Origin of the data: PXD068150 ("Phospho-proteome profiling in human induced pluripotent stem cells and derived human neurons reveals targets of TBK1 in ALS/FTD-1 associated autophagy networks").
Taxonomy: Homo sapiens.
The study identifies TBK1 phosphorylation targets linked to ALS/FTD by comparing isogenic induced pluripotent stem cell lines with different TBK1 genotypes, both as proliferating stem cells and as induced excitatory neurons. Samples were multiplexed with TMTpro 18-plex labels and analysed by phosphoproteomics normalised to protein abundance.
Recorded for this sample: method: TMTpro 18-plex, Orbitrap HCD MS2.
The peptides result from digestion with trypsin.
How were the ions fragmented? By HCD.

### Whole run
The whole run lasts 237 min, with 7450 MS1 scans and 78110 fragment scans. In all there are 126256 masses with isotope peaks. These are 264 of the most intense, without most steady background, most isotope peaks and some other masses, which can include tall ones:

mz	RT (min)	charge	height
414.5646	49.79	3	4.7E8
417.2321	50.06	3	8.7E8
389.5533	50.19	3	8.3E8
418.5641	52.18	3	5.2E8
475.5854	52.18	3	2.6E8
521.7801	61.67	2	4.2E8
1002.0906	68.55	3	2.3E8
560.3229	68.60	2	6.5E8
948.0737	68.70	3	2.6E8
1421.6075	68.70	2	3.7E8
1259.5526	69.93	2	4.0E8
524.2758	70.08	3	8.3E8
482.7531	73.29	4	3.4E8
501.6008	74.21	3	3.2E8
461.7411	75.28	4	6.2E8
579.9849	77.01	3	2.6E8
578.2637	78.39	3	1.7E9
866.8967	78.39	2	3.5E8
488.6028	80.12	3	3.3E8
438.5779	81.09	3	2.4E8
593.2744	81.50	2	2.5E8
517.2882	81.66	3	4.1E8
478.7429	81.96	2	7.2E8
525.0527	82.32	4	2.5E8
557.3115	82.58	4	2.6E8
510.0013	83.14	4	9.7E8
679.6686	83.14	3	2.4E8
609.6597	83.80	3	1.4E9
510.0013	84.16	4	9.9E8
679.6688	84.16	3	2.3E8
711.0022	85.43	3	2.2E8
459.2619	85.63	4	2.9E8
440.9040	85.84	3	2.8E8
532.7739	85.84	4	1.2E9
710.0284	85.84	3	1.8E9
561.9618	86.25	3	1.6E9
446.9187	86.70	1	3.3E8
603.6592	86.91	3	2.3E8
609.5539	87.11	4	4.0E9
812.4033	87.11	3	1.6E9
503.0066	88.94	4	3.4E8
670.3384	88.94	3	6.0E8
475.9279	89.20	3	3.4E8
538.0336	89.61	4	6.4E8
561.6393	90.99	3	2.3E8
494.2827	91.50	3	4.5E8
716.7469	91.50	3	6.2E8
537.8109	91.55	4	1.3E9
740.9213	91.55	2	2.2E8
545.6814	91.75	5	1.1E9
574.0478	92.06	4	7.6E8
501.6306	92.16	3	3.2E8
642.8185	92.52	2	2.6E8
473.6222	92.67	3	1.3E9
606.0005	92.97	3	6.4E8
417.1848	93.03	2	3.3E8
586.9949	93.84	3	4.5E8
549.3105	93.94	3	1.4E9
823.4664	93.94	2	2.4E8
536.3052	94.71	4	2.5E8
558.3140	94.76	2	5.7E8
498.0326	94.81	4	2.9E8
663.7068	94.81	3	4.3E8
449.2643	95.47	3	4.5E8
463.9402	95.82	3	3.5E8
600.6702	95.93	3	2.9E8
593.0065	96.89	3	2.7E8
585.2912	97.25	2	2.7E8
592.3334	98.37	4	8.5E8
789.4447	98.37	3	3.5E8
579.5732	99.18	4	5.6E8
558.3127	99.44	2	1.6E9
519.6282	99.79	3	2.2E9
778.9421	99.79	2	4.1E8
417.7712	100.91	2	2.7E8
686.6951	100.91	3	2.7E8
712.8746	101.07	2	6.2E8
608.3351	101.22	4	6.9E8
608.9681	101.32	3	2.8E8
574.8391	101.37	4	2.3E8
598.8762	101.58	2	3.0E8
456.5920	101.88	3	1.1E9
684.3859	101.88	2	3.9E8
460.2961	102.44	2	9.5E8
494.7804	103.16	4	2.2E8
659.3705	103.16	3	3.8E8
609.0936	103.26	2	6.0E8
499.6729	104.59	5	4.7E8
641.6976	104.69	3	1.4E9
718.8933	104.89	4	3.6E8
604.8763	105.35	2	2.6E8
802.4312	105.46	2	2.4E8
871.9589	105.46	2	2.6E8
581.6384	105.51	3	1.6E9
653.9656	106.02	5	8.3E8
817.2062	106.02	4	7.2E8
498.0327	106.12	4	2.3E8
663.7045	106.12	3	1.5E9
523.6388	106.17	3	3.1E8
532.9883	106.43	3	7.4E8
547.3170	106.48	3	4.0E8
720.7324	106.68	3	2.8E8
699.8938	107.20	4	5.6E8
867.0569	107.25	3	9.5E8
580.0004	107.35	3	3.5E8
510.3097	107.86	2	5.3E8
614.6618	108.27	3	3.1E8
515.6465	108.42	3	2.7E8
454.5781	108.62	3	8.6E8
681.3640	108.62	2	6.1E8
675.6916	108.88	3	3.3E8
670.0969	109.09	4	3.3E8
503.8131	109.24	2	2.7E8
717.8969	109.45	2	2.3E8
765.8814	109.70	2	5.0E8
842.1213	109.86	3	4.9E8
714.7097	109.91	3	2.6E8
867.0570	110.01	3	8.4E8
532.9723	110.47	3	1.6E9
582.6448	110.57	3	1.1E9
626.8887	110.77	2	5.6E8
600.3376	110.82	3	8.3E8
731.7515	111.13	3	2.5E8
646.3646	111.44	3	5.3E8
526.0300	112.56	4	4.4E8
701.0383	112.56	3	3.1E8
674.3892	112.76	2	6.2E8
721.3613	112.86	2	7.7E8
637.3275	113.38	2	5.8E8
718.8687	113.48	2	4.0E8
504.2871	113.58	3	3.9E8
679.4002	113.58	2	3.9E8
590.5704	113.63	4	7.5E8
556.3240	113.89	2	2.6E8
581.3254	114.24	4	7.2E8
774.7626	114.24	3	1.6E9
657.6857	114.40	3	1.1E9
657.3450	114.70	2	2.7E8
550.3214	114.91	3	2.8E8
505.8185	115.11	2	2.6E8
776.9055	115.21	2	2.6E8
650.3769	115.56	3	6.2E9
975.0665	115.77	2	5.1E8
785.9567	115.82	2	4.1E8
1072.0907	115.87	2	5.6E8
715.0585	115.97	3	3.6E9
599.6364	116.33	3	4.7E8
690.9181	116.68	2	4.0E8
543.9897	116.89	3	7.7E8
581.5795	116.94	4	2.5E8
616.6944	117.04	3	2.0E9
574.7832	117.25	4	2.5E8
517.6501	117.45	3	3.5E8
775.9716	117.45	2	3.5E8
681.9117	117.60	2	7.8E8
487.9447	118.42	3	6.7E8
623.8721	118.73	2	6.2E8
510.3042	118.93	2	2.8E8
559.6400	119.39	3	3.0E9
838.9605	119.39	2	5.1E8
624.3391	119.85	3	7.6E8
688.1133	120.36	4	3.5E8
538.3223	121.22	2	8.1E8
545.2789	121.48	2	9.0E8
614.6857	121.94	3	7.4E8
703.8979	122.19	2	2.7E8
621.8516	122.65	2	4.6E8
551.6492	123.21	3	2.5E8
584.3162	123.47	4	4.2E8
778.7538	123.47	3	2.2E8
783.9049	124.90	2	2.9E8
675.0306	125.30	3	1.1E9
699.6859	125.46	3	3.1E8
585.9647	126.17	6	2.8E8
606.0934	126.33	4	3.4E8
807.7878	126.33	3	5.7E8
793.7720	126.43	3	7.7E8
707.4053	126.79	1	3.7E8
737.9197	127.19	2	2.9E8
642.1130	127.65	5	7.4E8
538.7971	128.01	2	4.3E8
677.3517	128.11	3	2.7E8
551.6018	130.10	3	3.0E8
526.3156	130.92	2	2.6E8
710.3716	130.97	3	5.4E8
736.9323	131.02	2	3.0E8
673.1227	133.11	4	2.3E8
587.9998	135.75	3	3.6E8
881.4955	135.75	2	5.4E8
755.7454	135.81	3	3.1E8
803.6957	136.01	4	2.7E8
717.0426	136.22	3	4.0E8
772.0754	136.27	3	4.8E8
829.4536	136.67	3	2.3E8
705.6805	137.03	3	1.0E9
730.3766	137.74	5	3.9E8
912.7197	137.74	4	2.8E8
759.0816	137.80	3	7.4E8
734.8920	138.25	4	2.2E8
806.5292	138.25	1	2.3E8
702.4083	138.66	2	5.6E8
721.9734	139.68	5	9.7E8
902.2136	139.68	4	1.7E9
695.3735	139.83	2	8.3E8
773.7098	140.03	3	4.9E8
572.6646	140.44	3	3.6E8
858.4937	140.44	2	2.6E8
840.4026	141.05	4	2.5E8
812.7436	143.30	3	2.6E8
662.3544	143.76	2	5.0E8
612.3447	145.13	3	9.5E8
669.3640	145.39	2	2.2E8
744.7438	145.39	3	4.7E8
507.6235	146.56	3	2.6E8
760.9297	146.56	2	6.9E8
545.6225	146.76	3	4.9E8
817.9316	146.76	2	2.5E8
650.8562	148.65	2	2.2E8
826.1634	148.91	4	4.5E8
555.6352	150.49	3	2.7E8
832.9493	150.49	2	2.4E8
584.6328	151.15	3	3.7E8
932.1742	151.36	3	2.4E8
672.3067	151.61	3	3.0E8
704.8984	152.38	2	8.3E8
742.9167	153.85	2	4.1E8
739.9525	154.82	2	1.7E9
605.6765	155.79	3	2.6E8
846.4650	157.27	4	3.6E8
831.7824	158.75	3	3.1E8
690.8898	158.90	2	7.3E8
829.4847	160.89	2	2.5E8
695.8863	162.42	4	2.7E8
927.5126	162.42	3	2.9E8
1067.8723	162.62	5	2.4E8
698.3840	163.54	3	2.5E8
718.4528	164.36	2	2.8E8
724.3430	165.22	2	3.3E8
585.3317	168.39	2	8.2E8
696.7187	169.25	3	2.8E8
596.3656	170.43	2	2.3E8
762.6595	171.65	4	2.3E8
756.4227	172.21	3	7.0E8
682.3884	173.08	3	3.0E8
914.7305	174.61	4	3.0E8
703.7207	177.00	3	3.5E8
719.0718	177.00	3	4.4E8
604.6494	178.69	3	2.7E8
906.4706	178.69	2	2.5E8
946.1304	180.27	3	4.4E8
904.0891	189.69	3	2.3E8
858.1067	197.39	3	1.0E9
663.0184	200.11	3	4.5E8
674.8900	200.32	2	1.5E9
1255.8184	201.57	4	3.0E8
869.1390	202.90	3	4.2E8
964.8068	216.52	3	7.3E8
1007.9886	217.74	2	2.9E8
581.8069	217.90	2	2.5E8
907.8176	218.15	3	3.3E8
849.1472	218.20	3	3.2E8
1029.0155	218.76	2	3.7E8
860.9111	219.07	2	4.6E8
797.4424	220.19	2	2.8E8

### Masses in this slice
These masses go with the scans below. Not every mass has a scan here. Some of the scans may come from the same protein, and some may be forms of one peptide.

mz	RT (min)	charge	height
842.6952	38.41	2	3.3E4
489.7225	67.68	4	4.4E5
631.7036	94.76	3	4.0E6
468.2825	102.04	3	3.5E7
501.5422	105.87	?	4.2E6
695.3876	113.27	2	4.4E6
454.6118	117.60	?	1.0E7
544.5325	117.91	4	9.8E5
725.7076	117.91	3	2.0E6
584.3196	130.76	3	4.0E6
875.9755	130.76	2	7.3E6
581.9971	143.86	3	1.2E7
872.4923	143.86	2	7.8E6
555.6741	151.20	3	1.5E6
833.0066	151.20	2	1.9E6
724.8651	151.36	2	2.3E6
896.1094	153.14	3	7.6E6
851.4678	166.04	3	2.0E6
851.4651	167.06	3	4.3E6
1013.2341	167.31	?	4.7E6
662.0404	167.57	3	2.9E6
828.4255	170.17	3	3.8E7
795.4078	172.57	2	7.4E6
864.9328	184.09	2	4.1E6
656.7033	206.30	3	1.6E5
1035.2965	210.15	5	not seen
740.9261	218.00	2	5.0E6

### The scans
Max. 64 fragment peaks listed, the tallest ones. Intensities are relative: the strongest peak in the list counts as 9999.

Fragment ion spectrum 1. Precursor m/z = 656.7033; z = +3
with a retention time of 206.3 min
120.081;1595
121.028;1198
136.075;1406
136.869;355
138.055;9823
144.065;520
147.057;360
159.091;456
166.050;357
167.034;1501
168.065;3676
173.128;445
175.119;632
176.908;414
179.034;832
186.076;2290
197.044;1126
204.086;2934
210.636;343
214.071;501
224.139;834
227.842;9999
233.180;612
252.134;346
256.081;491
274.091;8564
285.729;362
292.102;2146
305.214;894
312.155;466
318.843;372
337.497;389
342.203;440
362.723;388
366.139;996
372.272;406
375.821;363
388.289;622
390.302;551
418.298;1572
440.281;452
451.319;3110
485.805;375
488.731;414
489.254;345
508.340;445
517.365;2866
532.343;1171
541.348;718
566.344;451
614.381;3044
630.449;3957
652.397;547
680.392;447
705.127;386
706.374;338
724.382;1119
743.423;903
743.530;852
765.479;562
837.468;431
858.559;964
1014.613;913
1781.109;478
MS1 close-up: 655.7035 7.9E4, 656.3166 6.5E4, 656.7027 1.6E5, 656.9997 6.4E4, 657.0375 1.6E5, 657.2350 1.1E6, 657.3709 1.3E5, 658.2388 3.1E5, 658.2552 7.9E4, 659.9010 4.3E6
Interpreted peaks:
mz,ion
136.08,immonium Y
305.21,tag ion
342.20,internal LLD
390.30,a_1
418.30,b_1
451.32,y_1
517.37,b_2
614.38,y_2
630.45,b_3
743.42,y_3
743.53,b_4
858.56,b_5
1014.61,b_7-H3PO4
ID: (+304.21)-IVLLDS(+79.97)SLEYK(+304.21)
Match confidence: 60%
Could also be: (+304.21)-IVLLDSS(+79.97)LEYK(+304.21) (40%)
From: T-complex protein 1 subunit gamma (CCT3, P49368)

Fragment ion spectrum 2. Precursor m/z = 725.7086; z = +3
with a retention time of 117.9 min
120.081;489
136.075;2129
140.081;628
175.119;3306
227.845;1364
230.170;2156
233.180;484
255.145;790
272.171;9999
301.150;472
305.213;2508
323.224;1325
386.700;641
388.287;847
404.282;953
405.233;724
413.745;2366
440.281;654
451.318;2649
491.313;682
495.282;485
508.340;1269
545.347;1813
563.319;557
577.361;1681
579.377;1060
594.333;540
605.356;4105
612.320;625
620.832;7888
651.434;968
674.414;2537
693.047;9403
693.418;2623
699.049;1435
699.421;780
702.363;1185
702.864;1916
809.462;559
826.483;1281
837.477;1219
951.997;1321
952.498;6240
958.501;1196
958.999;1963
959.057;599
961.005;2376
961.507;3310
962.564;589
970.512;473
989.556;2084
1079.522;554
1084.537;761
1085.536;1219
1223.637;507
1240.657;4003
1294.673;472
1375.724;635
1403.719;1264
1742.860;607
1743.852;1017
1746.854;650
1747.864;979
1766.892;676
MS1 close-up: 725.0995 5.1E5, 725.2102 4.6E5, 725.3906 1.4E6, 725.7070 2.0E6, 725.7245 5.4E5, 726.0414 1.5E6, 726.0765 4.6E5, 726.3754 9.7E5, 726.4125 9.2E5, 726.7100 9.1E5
Interpreted peaks:
mz,ion
136.08,immonium Y
305.21,tag ion
386.70,y_4 2+
405.23,b_4-NH3 2+
413.75,b_4 2+
451.32,y_1
491.31,y_2-NH3
508.34,y_2
563.32,b_7 2+
577.36,y_3-H3PO4
612.32,b_8-NH3 2+
620.83,b_8 2+
674.41,y_4-H3PO4
693.05,precursor-H3PO4 3+
702.36,b_9 2+
702.86,b_9 2+ M+1
809.46,b_4-NH3
826.48,b_4
837.48,y_5-H3PO4
952.50,y_6-H3PO4
1223.64,b_8-NH3
1240.66,b_8
1375.72,a_9
1403.72,b_9
ID: (+304.21)-HRLDLGEDYPS(+79.97)GK(+304.21)
Match confidence: 99%
From: ATP-dependent RNA helicase DHX15 (DHX15, O43143)

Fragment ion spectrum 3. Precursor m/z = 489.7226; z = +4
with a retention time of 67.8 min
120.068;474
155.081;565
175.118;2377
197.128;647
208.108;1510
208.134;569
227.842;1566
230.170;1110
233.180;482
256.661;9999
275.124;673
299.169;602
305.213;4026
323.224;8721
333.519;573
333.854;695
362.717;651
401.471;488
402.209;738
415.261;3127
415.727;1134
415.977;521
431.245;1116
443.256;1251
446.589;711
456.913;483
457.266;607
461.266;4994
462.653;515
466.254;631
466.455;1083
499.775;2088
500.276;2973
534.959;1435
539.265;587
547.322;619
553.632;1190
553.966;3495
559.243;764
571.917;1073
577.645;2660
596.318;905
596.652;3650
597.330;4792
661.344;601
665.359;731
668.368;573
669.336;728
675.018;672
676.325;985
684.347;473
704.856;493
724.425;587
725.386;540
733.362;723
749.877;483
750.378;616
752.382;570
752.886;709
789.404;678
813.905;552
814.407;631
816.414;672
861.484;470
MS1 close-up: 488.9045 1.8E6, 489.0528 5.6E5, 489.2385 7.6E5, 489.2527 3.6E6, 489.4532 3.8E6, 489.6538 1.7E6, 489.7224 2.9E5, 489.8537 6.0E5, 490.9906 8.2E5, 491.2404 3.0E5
Interpreted peaks: no ion series assigned
ID: not identified

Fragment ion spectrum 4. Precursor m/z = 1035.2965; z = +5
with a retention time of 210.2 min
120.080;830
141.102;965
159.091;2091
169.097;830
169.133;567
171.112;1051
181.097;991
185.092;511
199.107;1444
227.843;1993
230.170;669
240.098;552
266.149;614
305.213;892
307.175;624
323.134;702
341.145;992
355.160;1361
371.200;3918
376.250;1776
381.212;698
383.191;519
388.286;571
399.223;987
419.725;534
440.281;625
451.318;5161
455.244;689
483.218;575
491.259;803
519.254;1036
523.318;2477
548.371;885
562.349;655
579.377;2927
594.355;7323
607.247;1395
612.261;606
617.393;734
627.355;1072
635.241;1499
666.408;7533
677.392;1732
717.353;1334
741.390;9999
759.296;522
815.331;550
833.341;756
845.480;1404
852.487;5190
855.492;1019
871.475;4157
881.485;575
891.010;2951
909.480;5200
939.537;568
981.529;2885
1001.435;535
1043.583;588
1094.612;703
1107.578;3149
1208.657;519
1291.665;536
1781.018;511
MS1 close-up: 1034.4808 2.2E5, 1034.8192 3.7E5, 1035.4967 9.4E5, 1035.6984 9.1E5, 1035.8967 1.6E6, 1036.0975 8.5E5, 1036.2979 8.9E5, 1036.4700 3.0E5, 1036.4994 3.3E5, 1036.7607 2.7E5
Interpreted peaks: no ion series assigned
ID: no confident match

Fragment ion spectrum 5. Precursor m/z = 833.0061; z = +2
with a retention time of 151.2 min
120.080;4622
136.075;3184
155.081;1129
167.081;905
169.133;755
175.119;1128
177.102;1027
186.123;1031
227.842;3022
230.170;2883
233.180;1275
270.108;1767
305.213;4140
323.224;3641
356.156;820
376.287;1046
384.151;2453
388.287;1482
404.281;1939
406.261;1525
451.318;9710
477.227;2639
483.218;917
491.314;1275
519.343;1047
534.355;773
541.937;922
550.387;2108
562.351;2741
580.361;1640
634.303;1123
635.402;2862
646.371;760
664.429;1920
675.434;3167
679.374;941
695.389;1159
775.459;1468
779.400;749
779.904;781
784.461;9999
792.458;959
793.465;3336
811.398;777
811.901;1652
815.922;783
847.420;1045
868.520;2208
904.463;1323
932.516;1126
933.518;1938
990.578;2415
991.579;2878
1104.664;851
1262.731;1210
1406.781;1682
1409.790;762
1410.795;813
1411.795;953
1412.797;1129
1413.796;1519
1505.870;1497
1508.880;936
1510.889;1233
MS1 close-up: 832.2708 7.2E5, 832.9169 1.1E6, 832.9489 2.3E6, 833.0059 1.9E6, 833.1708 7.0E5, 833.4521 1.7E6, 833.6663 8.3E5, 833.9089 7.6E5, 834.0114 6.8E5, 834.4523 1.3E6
Interpreted peaks:
mz,ion
305.21,tag ion
376.29,a_1
404.28,b_1
451.32,y_1
491.31,b_2
534.36,a_3
562.35,b_3
580.36,y_2
675.43,b_4
695.39,y_3
990.58,y_6
991.58,y_6 M+1
ID: (+304.21)-VSALPVVDEK(+304.21)
Match confidence: 90%
From: 5'-AMP-activated protein kinase subunit gamma-1 (PRKAG1, P54619)

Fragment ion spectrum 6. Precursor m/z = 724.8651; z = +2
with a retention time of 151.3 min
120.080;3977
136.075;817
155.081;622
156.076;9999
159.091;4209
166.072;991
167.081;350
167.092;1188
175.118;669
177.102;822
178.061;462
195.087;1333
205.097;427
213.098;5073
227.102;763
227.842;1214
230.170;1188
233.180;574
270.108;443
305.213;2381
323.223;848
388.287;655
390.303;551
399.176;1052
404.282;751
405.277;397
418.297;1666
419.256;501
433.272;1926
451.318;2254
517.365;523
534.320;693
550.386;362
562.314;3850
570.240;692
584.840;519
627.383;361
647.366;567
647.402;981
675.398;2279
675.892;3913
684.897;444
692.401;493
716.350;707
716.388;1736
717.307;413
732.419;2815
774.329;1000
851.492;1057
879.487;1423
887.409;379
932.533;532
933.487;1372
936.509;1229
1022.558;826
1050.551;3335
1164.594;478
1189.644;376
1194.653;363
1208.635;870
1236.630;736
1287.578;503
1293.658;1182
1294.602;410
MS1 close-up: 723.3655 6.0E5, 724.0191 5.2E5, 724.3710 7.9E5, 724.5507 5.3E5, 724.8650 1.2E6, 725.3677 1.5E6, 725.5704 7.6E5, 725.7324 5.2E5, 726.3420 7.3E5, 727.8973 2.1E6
Interpreted peaks:
mz,ion
120.08,immonium F
156.08,y_1
159.09,immonium W
177.10,internal GF-CO
195.09,y_2-H2O
205.10,internal GF
213.10,y_2
305.21,tag ion
399.18,y_3
405.28,a_1
433.27,b_1
534.32,a_2
562.31,b_2
570.24,y_5
647.40,a_3
675.40,b_3
716.35,precursor-NH3 2+
717.31,y_6
732.42,b_4
774.33,y_7
851.49,a_5
879.49,b_5
887.41,y_8
936.51,b_6
1022.56,a_7
1050.55,b_7
1208.64,a_8
1236.63,b_8
1293.66,b_9
ID: (+304.21)-QEIGFGNWGH
Match confidence: 99%
From: Mid1-interacting protein 1 (MID1IP1, Q9NPA3)

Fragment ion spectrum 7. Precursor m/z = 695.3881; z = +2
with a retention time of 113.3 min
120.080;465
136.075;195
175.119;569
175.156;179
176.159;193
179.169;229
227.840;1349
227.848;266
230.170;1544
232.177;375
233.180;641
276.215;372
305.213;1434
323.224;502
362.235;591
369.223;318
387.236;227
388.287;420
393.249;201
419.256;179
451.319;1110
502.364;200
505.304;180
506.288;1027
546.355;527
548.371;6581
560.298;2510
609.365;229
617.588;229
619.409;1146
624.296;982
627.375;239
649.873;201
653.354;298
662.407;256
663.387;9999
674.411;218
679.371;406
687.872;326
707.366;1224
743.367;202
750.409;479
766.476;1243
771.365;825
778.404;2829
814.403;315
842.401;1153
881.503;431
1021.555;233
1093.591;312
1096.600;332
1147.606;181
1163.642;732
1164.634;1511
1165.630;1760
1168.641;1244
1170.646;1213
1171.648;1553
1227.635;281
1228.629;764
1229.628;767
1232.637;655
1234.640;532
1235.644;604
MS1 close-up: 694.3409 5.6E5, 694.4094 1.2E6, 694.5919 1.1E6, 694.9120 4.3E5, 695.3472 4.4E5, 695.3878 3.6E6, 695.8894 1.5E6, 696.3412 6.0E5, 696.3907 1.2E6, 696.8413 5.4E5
Interpreted peaks:
mz,ion
120.08,immonium F
305.21,tag ion
362.24,b_1
451.32,y_1
548.37,y_2
560.30,b_3-CH4SO
619.41,y_3
624.30,b_3
663.39,precursor-CH4SO 2+
707.37,b_4-CH4SO
743.37,a_4
766.48,y_4
771.37,b_4
778.40,b_5-CH4SO
814.40,a_5
842.40,b_5
881.50,y_5
ID: (+304.21)-GM(+15.99)DFAPK(+304.21)
Match confidence: 99%
From: Superkiller complex protein 2 (SKIC2, Q15477)

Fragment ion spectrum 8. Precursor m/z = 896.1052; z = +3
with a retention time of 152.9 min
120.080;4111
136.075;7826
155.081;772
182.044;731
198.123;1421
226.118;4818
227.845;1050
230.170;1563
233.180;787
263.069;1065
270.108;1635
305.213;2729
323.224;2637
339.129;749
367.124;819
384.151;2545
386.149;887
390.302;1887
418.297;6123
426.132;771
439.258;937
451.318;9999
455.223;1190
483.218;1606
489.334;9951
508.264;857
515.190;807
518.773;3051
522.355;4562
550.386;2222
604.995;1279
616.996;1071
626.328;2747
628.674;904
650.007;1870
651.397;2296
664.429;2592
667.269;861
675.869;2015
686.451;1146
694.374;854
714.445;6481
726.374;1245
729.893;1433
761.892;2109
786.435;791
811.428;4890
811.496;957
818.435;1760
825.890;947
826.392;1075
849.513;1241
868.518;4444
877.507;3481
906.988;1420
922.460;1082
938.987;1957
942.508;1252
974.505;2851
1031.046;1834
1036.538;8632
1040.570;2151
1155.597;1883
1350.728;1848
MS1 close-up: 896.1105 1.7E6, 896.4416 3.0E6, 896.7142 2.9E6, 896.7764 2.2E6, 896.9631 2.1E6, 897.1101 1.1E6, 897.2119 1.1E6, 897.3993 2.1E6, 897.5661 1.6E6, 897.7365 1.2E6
Interpreted peaks:
mz,ion
120.08,immonium F
136.08,immonium Y
198.12,internal PQ-CO
226.12,internal PQ
263.07,internal DM(+15.99)
305.21,tag ion
386.15,internal PQC(+57.02)
390.30,a_1
418.30,b_1
426.13,internal YDM(+15.99)
451.32,y_1
489.33,b_2
515.19,internal PQC(+57.02)E
518.77,y_6 2+
522.36,y_2
651.40,y_3
667.27,internal PQYYD
686.45,a_4
714.45,b_4
811.43,y_4
849.51,a_5
877.51,b_5
922.46,y_5-NH3
1036.54,y_6
1040.57,b_6
1155.60,b_7
ID: (+304.21)-IAPQYYDM(+15.99)SNFPQC(+57.02)EAK(+304.21)
Match confidence: 99%
From: ATP-dependent RNA helicase DHX15 (DHX15, O43143)

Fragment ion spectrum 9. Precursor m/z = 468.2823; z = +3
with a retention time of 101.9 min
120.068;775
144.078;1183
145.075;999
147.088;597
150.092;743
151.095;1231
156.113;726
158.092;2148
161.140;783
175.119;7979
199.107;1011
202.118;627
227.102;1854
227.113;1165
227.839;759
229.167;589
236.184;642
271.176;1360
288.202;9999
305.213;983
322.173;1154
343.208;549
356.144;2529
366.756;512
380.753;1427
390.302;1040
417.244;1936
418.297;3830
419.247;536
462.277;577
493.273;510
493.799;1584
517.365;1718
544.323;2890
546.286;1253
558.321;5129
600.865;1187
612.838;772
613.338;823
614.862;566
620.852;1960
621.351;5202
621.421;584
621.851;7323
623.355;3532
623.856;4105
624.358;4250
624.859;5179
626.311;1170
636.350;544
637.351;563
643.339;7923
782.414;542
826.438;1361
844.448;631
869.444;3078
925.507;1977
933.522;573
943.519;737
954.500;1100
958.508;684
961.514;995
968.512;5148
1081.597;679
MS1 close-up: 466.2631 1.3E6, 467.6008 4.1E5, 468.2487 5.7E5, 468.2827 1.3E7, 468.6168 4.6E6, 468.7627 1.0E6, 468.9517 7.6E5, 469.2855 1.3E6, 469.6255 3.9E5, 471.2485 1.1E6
Interpreted peaks:
mz,ion
158.09,y_1-NH3
175.12,y_1
199.11,internal PE-CO
227.10,internal PE
271.18,y_2-NH3
288.20,y_2
305.21,tag ion
322.17,y_5 2+
343.21,internal VSR
356.14,internal PEE
380.75,b_4 2+
390.30,a_1
417.24,y_3
418.30,b_1
462.28,precursor-H2O 3+
493.27,y_8 2+
493.80,b_6 2+
517.37,b_2
546.29,y_4
558.32,b_7 2+
614.86,b_8 2+
626.31,y_5-NH3
643.34,y_5
782.41,y_6-NH3
869.44,y_7-NH3
968.51,y_8-NH3
ID: (+304.21)-IVSRPEELR
Match confidence: 99%
From: T-complex protein 1 subunit gamma (CCT3, P49368)

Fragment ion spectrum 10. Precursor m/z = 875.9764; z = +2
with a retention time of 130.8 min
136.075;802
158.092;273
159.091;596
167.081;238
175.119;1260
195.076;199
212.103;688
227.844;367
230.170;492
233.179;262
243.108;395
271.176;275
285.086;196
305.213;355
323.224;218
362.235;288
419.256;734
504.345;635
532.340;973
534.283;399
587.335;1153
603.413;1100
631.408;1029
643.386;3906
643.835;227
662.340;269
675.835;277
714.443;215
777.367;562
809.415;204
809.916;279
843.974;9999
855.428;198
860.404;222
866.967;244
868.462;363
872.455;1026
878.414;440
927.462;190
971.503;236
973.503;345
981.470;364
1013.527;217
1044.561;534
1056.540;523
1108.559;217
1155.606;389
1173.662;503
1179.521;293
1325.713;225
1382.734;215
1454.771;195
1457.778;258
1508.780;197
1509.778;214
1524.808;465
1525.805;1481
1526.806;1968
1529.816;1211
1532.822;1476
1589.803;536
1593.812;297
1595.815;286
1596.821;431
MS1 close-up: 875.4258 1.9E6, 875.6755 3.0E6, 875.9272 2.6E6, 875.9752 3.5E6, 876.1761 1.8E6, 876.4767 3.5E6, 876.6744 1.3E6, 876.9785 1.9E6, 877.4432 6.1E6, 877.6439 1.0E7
Interpreted peaks:
mz,ion
158.09,y_1-NH3
175.12,y_1
243.11,internal GNA
271.18,y_2-NH3
305.21,tag ion
362.24,b_1
419.26,b_2
504.35,a_3
532.34,b_3
603.41,a_4
631.41,b_4
643.39,y_6
714.44,b_5-CH4SO
843.97,precursor-CH4SO 2+
855.43,y_8-NH3
866.97,precursor-H2O 2+
872.46,y_8
973.50,y_9
1044.56,b_8-CH4SO
1056.54,y_10-CH4SO
1108.56,b_8
1155.61,y_11-CH4SO
1325.71,y_13-CH4SO
ID: (+304.21)-GGIVM(+15.99)TNDGNAILR
Match confidence: 99%
From: T-complex protein 1 subunit gamma (CCT3, P49368)

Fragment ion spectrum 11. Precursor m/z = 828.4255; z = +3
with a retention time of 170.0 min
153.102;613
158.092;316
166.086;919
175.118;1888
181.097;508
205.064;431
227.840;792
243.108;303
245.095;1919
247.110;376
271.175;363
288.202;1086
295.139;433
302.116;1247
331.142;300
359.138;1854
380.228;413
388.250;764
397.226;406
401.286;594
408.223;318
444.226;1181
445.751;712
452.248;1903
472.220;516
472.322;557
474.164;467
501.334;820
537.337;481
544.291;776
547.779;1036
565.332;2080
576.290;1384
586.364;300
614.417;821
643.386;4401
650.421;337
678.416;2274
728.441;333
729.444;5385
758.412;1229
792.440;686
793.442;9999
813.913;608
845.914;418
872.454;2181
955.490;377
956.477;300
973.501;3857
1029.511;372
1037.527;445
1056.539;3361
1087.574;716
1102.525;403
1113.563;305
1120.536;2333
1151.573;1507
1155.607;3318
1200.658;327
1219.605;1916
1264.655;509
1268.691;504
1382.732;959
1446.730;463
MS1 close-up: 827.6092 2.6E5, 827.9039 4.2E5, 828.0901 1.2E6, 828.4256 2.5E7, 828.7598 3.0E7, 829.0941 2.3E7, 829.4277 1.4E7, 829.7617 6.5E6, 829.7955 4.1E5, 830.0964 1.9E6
Compared with scan 10, this peptide measures about 732.32 Da heavier. Shared peaks include that scan's y_1, y_6, y_8 and y_9. Moved by the same mass: that scan's b_2 to 1151.57 (b_8 here), b_3 to 1264.66 (b_9 here).
Interpreted peaks:
mz,ion
158.09,y_1-NH3
175.12,y_1
243.11,internal GNA
271.18,y_2-NH3
288.20,y_2
401.29,y_3
472.32,y_4
586.36,y_5
643.39,y_6
758.41,y_7
872.45,y_8
955.49,y_9-H2O
956.48,y_9-NH3
973.50,y_9
1037.53,b_6
1056.54,y_10-CH4SO
1102.53,y_10-H2O
1120.54,y_10
1151.57,b_8
1155.61,y_11-CH4SO
1219.61,y_11
1264.66,b_9
1268.69,y_12-CH4SO
1382.73,y_14-CH4SO
1446.73,y_14
ID: (+304.21)-M(+31.99)LLDPMGGIVM(+15.99)TNDGNAILR
Match confidence: 50%
Could also be: (+304.21)-MLLDPM(+31.99)GGIVM(+15.99)TNDGNAILR (35%); another sequence or form (15%)
From: T-complex protein 1 subunit gamma (CCT3, P49368)

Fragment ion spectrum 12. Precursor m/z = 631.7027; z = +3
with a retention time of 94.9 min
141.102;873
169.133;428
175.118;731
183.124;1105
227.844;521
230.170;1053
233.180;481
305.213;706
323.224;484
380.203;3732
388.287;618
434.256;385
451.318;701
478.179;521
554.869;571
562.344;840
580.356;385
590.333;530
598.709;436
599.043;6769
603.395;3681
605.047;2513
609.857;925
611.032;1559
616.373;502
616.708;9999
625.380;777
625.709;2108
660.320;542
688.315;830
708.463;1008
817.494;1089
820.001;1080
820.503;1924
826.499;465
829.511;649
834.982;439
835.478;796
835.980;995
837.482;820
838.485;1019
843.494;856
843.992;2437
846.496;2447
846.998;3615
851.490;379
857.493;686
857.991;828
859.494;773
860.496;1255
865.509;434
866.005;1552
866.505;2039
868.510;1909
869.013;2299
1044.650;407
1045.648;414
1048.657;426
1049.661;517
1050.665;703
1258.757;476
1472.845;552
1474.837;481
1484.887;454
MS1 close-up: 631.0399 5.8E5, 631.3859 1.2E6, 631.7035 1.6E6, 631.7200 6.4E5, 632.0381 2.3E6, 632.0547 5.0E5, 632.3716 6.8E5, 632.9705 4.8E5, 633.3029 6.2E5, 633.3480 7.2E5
Interpreted peaks: no ion series assigned
ID: no peptide assigned

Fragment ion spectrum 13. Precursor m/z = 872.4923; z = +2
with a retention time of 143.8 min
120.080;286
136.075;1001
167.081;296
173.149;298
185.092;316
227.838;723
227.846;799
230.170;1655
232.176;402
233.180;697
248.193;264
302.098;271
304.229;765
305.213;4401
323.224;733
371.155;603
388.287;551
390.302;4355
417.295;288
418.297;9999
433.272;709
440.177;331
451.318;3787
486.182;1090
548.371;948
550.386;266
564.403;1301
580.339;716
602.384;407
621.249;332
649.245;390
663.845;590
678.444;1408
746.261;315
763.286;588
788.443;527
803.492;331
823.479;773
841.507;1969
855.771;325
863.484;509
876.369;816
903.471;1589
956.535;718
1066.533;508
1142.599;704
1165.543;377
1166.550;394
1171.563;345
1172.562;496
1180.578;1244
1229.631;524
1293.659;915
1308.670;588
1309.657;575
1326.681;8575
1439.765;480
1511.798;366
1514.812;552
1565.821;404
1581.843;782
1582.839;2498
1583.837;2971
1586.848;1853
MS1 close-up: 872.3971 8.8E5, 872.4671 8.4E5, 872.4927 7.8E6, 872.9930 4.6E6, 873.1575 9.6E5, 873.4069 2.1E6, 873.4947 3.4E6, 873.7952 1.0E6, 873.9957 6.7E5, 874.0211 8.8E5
Interpreted peaks:
mz,ion
136.08,immonium Y
167.08,internal PS-H2O
185.09,internal PS
302.10,internal GED
305.21,tag ion
371.16,internal PSGE
390.30,a_1
418.30,b_1
451.32,y_1
486.18,internal PSGED
564.40,y_2
602.38,b_3
649.25,internal PSGEDY
663.85,y_9 2+
678.44,y_3
788.44,b_5
841.51,y_4
863.48,precursor-H2O 2+
903.47,b_6
956.54,y_5
1066.53,b_7
1142.60,y_7
1180.58,b_8
1229.63,y_8
1293.66,b_9
1308.67,y_9-H2O
1309.66,y_9-NH3
1326.68,y_9
ID: (+304.21)-LPSGEDYNLK(+304.21)
Match confidence: 99%
From: Protein SGT1 homolog (SUGT1, Q9Y2Z0)

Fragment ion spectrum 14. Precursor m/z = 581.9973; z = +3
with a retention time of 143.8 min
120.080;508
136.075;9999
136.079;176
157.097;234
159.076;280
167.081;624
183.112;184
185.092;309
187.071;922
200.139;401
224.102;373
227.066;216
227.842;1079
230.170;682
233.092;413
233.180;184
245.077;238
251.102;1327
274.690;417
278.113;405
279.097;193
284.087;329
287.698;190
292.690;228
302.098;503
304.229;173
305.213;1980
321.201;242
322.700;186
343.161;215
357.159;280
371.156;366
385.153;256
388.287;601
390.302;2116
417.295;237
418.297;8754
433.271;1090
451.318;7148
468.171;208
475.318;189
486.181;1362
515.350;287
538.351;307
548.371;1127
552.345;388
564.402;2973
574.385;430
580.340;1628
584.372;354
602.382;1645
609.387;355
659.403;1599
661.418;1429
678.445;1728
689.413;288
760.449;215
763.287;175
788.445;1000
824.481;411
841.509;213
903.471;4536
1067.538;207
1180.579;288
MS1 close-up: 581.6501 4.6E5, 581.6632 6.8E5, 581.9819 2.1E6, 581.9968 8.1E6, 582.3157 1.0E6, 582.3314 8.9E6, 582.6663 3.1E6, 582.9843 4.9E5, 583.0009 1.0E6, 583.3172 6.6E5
Same neutral mass as scan 13, at another charge and at about the same time. The peaks in common include scan 13's b_3, b_5, b_6, b_8, y_1, y_2, y_3 and y_4.
Interpreted peaks:
mz,ion
136.08,immonium Y
157.10,internal PS-CO
159.08,internal GE-CO
167.08,internal PS-H2O
185.09,internal PS
187.07,internal GE
227.07,internal ED-H2O
245.08,internal ED
251.10,internal DY-CO
278.11,internal YN
279.10,internal DY
284.09,internal GED-H2O
302.10,internal GED
305.21,tag ion
371.16,internal PSGE
390.30,a_1
418.30,b_1
451.32,y_1
486.18,internal PSGED
515.35,b_2
564.40,y_2
574.39,a_3
584.37,b_3-H2O
602.38,b_3
659.40,b_4
661.42,y_3-NH3
678.45,y_3
760.45,a_5
788.45,b_5
824.48,y_4-NH3
841.51,y_4
903.47,b_6
1180.58,b_8
ID: (+304.21)-LPSGEDYNLK(+304.21)
Match confidence: 99%
From: Protein SGT1 homolog (SUGT1, Q9Y2Z0)

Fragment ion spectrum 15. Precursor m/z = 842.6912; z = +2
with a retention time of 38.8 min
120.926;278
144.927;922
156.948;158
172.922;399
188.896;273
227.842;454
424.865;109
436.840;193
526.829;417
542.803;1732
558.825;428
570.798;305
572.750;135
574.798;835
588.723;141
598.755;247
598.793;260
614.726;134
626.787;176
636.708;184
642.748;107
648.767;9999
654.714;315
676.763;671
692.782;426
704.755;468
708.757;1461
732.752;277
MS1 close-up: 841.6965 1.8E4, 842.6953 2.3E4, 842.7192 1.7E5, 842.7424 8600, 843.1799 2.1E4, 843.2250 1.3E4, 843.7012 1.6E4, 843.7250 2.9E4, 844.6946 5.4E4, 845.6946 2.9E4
Interpreted peaks: no ion series assigned
ID: no peptide assigned

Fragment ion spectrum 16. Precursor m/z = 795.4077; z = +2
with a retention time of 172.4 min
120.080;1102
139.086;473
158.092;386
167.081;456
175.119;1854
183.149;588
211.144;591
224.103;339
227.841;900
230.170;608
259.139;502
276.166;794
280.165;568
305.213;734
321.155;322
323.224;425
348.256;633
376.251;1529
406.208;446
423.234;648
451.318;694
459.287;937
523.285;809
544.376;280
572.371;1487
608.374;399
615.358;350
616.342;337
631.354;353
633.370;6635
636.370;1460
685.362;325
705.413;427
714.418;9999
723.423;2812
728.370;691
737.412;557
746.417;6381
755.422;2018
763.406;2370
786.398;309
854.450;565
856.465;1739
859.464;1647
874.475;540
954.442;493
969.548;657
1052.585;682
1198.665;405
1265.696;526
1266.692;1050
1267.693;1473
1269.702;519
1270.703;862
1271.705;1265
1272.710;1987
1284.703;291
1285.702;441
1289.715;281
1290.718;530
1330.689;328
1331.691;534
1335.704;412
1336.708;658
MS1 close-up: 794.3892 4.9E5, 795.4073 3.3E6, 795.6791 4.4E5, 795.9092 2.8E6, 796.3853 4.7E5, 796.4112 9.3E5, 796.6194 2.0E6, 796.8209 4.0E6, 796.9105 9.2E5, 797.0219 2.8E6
Interpreted peaks:
mz,ion
120.08,immonium F
158.09,y_1-NH3
175.12,y_1
183.15,internal LP-CO
211.14,internal LP
259.14,y_2-NH3
276.17,y_2
305.21,tag ion
348.26,a_1
376.25,b_1
406.21,y_3-NH3
423.23,y_3
459.29,b_2-CH4SO
523.29,b_2
572.37,b_3-CH4SO
608.37,a_3
615.36,y_5-H2O
616.34,y_5-NH3
633.37,y_5
636.37,b_3
746.42,precursor-H3PO4 2+
763.41,precursor-CH4SO 2+
786.40,precursor-H2O 2+
856.47,y_8-H3PO4
859.46,b_6-H3PO4
954.44,y_8
969.55,y_9-H3PO4
ID: (+304.21)-AM(+15.99)LPGS(+79.97)PLFTR
Match confidence: 99%
From: RelA-associated inhibitor (PPP1R13L, Q8WUF5)

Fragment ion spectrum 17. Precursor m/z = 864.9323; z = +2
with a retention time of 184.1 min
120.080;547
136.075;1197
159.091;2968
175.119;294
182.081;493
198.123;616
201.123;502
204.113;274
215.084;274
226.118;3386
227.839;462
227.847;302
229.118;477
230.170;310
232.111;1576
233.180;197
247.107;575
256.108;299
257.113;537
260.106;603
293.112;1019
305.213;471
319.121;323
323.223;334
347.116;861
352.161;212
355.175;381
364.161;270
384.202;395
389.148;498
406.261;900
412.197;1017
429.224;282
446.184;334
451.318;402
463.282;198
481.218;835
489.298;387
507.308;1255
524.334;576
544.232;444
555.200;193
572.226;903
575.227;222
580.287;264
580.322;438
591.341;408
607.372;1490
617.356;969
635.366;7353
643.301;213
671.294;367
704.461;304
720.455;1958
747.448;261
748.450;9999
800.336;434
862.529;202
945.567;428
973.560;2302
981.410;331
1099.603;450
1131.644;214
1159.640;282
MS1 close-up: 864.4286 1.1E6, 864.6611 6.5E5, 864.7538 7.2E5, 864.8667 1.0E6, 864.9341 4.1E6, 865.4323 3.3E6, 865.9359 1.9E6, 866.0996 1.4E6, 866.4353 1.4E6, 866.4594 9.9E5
Interpreted peaks:
mz,ion
136.08,immonium Y
159.09,immonium W
182.08,y_1
198.12,internal PQ-CO
201.12,internal VE-CO
226.12,internal PQ
229.12,internal VE
232.11,internal C(+57.02)V-CO
260.11,internal C(+57.02)V
293.11,y_2-H2O
305.21,tag ion
319.12,internal WC(+57.02)-CO
347.12,internal WC(+57.02)
389.15,internal C(+57.02)VE
406.26,b_1
412.20,internal PQW
446.18,internal WC(+57.02)V
489.30,b_2-H2O
507.31,b_2
572.23,internal PQWC(+57.02)
575.23,internal WC(+57.02)VE
607.37,a_3
617.36,b_3-H2O
635.37,b_3
671.29,internal PQWC(+57.02)V
720.46,a_4
748.45,b_4
800.34,internal PQWC(+57.02)VE
945.57,a_6
973.56,b_6
981.41,y_7
1131.64,a_7
1159.64,b_7
ID: (+304.21)-TTQIPQWC(+57.02)VEY
Match confidence: 99%
From: ATP-dependent RNA helicase DHX15 (DHX15, O43143)

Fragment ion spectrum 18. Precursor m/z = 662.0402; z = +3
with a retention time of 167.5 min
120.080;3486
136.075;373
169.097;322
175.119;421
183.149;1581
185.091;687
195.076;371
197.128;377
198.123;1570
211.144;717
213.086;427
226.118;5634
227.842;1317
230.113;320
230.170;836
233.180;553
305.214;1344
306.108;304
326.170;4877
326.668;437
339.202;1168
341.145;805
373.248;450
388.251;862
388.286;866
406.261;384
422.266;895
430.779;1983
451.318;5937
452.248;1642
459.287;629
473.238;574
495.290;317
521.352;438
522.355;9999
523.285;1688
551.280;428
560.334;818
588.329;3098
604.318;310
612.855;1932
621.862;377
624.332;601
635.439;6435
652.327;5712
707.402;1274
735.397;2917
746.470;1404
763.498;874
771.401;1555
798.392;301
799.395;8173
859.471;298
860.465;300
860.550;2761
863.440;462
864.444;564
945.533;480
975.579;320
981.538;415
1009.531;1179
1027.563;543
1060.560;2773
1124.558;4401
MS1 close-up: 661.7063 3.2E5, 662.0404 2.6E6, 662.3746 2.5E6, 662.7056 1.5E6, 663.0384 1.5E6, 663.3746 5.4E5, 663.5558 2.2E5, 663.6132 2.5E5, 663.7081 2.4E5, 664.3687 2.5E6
Interpreted peaks:
mz,ion
120.08,immonium F
183.15,internal PL-CO
185.09,internal DP-CO
198.12,internal PQ-CO
211.14,internal PL
213.09,internal DP
226.12,internal PQ
305.21,tag ion
326.17,internal PLD
339.20,internal PQL
341.15,internal DPQ
422.27,y_5-NH3 2+
430.78,y_5 2+
451.32,y_1
452.25,b_1
459.29,b_2-CH4SO
473.24,internal FPLD
495.29,a_2
522.36,y_2
523.29,b_2
551.28,internal PLDPQ
588.33,b_3-CH4SO
624.33,a_3
635.44,y_3
652.33,b_3
735.40,b_4-CH4SO
746.47,y_4-NH3
763.50,y_4
771.40,a_4
799.40,b_4
860.55,y_5
945.53,b_6-CH4SO
975.58,y_6
981.54,a_6
1009.53,b_6
1060.56,b_7-CH4SO
1124.56,b_7
ID: (+304.21)-M(+15.99)AEFPLDPQLAK(+304.21)
Match confidence: 99%
From: ATP-dependent RNA helicase DHX15 (DHX15, O43143)

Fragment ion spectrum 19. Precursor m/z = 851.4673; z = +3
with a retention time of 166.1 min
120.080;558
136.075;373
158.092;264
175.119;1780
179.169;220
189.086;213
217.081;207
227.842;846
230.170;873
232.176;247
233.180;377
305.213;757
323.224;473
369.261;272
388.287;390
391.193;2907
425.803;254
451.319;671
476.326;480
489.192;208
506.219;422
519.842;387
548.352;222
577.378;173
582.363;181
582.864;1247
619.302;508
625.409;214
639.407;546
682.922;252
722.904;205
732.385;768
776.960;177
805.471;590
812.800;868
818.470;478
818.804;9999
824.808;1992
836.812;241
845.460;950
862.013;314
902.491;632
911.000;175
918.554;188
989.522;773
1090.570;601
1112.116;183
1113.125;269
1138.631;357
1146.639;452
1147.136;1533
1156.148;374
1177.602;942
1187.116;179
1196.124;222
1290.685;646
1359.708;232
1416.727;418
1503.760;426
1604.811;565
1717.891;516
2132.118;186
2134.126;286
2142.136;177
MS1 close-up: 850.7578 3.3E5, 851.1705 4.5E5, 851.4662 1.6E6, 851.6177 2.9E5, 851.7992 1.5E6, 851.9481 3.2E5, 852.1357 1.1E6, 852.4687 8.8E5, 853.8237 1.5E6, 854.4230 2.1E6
Interpreted peaks:
mz,ion
158.09,y_1-NH3
175.12,y_1
189.09,internal TS
217.08,internal SE
305.21,tag ion
369.26,b_1 2+
391.19,y_3
425.80,b_2 2+
476.33,b_3 2+
489.19,y_4-NH3
506.22,y_4
519.84,b_4 2+
548.35,b_5 2+
582.86,b_6-H3PO4 2+
619.30,y_5
639.41,b_7-H3PO4 2+
682.92,b_8-H3PO4 2+
722.90,b_8-H2O 2+
732.39,y_6
776.96,b_10-H3PO4 2+
805.47,b_11-H3PO4 2+
818.80,precursor-H3PO4 3+
862.01,b_12-H3PO4 2+
902.49,y_8
911.00,b_12 2+
918.55,b_13-H3PO4 2+
989.52,y_9
1090.57,y_10
1177.60,y_11
1290.69,y_12
1359.71,y_13-H3PO4
1416.73,y_14-H3PO4
1503.76,y_15-H3PO4
1604.81,y_16-H3PO4
1717.89,y_17-H3PO4
ID: (+304.21)-K(+304.21)LTSGS(+79.97)LSTSGILLDSER
Match confidence: 99%
From: DENN domain-containing protein 5A (DENND5A, Q6IQ26)

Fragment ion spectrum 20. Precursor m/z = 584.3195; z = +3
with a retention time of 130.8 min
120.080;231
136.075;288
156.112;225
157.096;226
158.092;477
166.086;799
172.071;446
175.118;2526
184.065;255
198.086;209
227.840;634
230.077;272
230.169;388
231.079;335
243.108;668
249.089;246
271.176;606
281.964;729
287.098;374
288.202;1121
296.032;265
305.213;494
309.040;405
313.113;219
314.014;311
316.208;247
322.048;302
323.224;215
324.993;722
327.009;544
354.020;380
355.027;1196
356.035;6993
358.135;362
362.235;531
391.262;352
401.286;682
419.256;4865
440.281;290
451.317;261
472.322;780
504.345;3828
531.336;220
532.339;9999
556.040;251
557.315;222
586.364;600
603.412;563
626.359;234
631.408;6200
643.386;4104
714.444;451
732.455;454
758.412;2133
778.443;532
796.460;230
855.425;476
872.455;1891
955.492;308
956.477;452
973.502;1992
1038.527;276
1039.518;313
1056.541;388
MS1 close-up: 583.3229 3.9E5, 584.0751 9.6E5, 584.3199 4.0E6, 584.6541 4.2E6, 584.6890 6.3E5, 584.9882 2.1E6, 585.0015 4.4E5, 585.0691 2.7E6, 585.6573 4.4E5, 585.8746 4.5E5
The same neutral mass as scan 10, at another charge and at about the same time. Recurring here: scan 10's b_1, b_2, b_3, b_4, y_1, y_6, y_8 and y_9.
Interpreted peaks:
mz,ion
158.09,y_1-NH3
172.07,internal GN
175.12,y_1
230.08,internal ND
231.08,internal M(+15.99)T-H2O
243.11,internal GNA
249.09,internal M(+15.99)T
271.18,y_2-NH3
287.10,internal NDG
288.20,y_2
305.21,tag ion
358.14,internal DGNA
362.24,b_1
391.26,a_2
401.29,y_3
419.26,b_2
472.32,y_4
504.35,a_3
532.34,b_3
586.36,y_5
603.41,a_4
626.36,y_6-NH3
631.41,b_4
643.39,y_6
714.44,b_5-CH4SO
758.41,y_7
778.44,b_5
855.43,y_8-NH3
872.46,y_8
955.49,y_9-H2O
956.48,y_9-NH3
973.50,y_9
1056.54,y_10-CH4SO
ID: (+304.21)-GGIVM(+15.99)TNDGNAILR
Match confidence: 99%
From: T-complex protein 1 subunit gamma (CCT3, P49368)

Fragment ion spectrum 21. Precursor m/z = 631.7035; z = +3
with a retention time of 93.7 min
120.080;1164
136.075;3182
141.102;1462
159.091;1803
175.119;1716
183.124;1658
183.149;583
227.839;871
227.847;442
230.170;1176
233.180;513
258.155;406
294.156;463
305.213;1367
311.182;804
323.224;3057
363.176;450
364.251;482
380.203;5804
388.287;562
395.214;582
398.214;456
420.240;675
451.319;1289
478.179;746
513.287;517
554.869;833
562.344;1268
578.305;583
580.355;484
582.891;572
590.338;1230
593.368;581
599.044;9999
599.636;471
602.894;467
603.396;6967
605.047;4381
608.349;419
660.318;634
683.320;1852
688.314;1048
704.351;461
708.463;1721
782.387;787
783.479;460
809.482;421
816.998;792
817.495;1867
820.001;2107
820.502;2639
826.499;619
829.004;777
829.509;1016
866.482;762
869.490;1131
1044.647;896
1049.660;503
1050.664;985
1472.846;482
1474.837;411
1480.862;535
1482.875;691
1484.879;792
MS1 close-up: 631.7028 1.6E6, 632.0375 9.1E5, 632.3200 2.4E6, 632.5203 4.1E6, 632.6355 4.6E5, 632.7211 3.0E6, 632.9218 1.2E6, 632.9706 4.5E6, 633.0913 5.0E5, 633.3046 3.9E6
Interpreted peaks:
mz,ion
305.21,tag ion
451.32,y_1
554.87,y_5 2+
562.34,y_3-NH3
603.40,y_6 2+
660.32,a_5
688.31,b_5
ID: (+42.01)-M(+15.99)ARRDPK(+304.21)PGAK(+304.21)
Match confidence: 55%
Could also be: another sequence or form (45%)
From: Protein FAM90A1 (FAM90A1, Q86YD7), if the peptide is right

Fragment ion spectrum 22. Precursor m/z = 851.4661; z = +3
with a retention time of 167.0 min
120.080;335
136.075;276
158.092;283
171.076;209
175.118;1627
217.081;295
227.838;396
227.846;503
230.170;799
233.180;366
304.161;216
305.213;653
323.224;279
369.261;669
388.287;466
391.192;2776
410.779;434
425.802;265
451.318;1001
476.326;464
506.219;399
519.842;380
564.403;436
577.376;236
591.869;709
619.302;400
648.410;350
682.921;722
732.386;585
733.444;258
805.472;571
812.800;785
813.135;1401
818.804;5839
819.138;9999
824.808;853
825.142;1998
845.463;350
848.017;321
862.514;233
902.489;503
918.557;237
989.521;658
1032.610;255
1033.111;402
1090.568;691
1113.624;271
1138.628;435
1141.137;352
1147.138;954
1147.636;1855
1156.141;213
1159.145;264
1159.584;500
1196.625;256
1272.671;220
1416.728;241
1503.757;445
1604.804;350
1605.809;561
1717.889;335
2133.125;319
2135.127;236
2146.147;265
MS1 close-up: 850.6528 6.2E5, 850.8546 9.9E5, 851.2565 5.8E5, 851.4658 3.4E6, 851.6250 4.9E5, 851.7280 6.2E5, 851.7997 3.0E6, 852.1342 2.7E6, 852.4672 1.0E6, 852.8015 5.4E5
The same precursor as scan 19. A modification may sit on another residue here, which would move the fragments between the two sites. Shared peaks include that scan's y_1, y_3, y_4, y_5, y_6, y_8, y_9 and y_10.
Interpreted peaks:
mz,ion
158.09,y_1-NH3
175.12,y_1
217.08,internal SE
304.16,y_2
305.21,tag ion
369.26,b_1 2+
391.19,y_3
425.80,b_2 2+
476.33,b_3 2+
506.22,y_4
519.84,b_4 2+
591.87,b_6 2+
619.30,y_5
648.41,b_7 2+
682.92,b_8-H3PO4 2+
732.39,y_6
733.44,b_9-H3PO4 2+
805.47,b_11-H3PO4 2+
818.80,precursor-H3PO4 3+
819.14,precursor-H3PO4 3+ M+1
845.46,y_7
902.49,y_8
918.56,b_13-H3PO4 2+
989.52,y_9
1032.61,b_15-H3PO4 2+
1033.11,b_15-H3PO4 2+ M+1
1090.57,y_10
1159.58,y_11-H3PO4
1272.67,y_12-H3PO4
1416.73,y_14-H3PO4
1503.76,y_15-H3PO4
1604.80,y_16-H3PO4
1605.81,y_16-H3PO4 M+1
1717.89,y_17-H3PO4
ID: (+304.21)-K(+304.21)LTSGSLS(+79.97)TSGILLDSER
Match confidence: 99%
From: DENN domain-containing protein 5A (DENND5A, Q6IQ26)

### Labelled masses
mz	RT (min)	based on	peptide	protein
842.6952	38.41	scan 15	not assigned	-
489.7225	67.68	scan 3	not assigned	-
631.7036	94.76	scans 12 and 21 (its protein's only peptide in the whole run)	(+42.01)-M(+15.99)ARRDPK(+304.21)PGAK(+304.21) (uncertain)	FAM90A1, if the peptide is right (rests on one peptide)
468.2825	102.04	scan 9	(+304.21)-IVSRPEELR	CCT3
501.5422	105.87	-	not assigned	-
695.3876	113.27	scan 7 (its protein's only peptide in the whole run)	(+304.21)-GM(+15.99)DFAPK(+304.21)	SKIC2 (rests on one peptide)
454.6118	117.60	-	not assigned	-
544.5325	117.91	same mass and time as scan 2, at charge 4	(+304.21)-HRLDLGEDYPS(+79.97)GK(+304.21)	DHX15
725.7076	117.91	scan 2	(+304.21)-HRLDLGEDYPS(+79.97)GK(+304.21)	DHX15
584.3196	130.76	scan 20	(+304.21)-GGIVM(+15.99)TNDGNAILR	CCT3
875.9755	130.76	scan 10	(+304.21)-GGIVM(+15.99)TNDGNAILR	CCT3
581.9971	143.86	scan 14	(+304.21)-LPSGEDYNLK(+304.21)	SUGT1
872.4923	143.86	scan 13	(+304.21)-LPSGEDYNLK(+304.21)	SUGT1
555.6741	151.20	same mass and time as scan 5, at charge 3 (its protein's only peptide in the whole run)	(+304.21)-VSALPVVDEK(+304.21)	PRKAG1 (rests on one peptide)
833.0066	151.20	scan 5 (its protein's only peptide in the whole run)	(+304.21)-VSALPVVDEK(+304.21)	PRKAG1 (rests on one peptide)
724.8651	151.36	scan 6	(+304.21)-QEIGFGNWGH	MID1IP1
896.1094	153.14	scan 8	(+304.21)-IAPQYYDM(+15.99)SNFPQC(+57.02)EAK(+304.21)	DHX15
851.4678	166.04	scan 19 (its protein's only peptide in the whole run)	(+304.21)-K(+304.21)LTSGS(+79.97)LSTSGILLDSER	DENND5A (rests on one peptide)
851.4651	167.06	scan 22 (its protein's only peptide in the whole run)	(+304.21)-K(+304.21)LTSGSLS(+79.97)TSGILLDSER	DENND5A (rests on one peptide)
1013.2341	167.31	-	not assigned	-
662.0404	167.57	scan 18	(+304.21)-M(+15.99)AEFPLDPQLAK(+304.21)	DHX15
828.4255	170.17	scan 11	(+304.21)-M(+31.99)LLDPMGGIVM(+15.99)TNDGNAILR (site uncertain)	CCT3
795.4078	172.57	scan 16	(+304.21)-AM(+15.99)LPGS(+79.97)PLFTR	PPP1R13L
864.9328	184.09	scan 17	(+304.21)-TTQIPQWC(+57.02)VEY	DHX15
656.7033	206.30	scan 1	(+304.21)-IVLLDS(+79.97)SLEYK(+304.21) (site uncertain)	CCT3
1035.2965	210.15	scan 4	not assigned	-
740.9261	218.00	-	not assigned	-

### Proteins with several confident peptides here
- Scans 1, 9, 10, 11 and 20: 4 peptides of T-complex protein 1 subunit gamma (CCT3, P49368). These scans cover residues 49-68, 238-248 and 331-339 of its 545 residues.
- Scans 2, 8, 17 and 18: 4 peptides of ATP-dependent RNA helicase DHX15 (DHX15, O43143). These scans cover residues 5-17, 167-177, 562-573 and 761-777 of its 795 residues.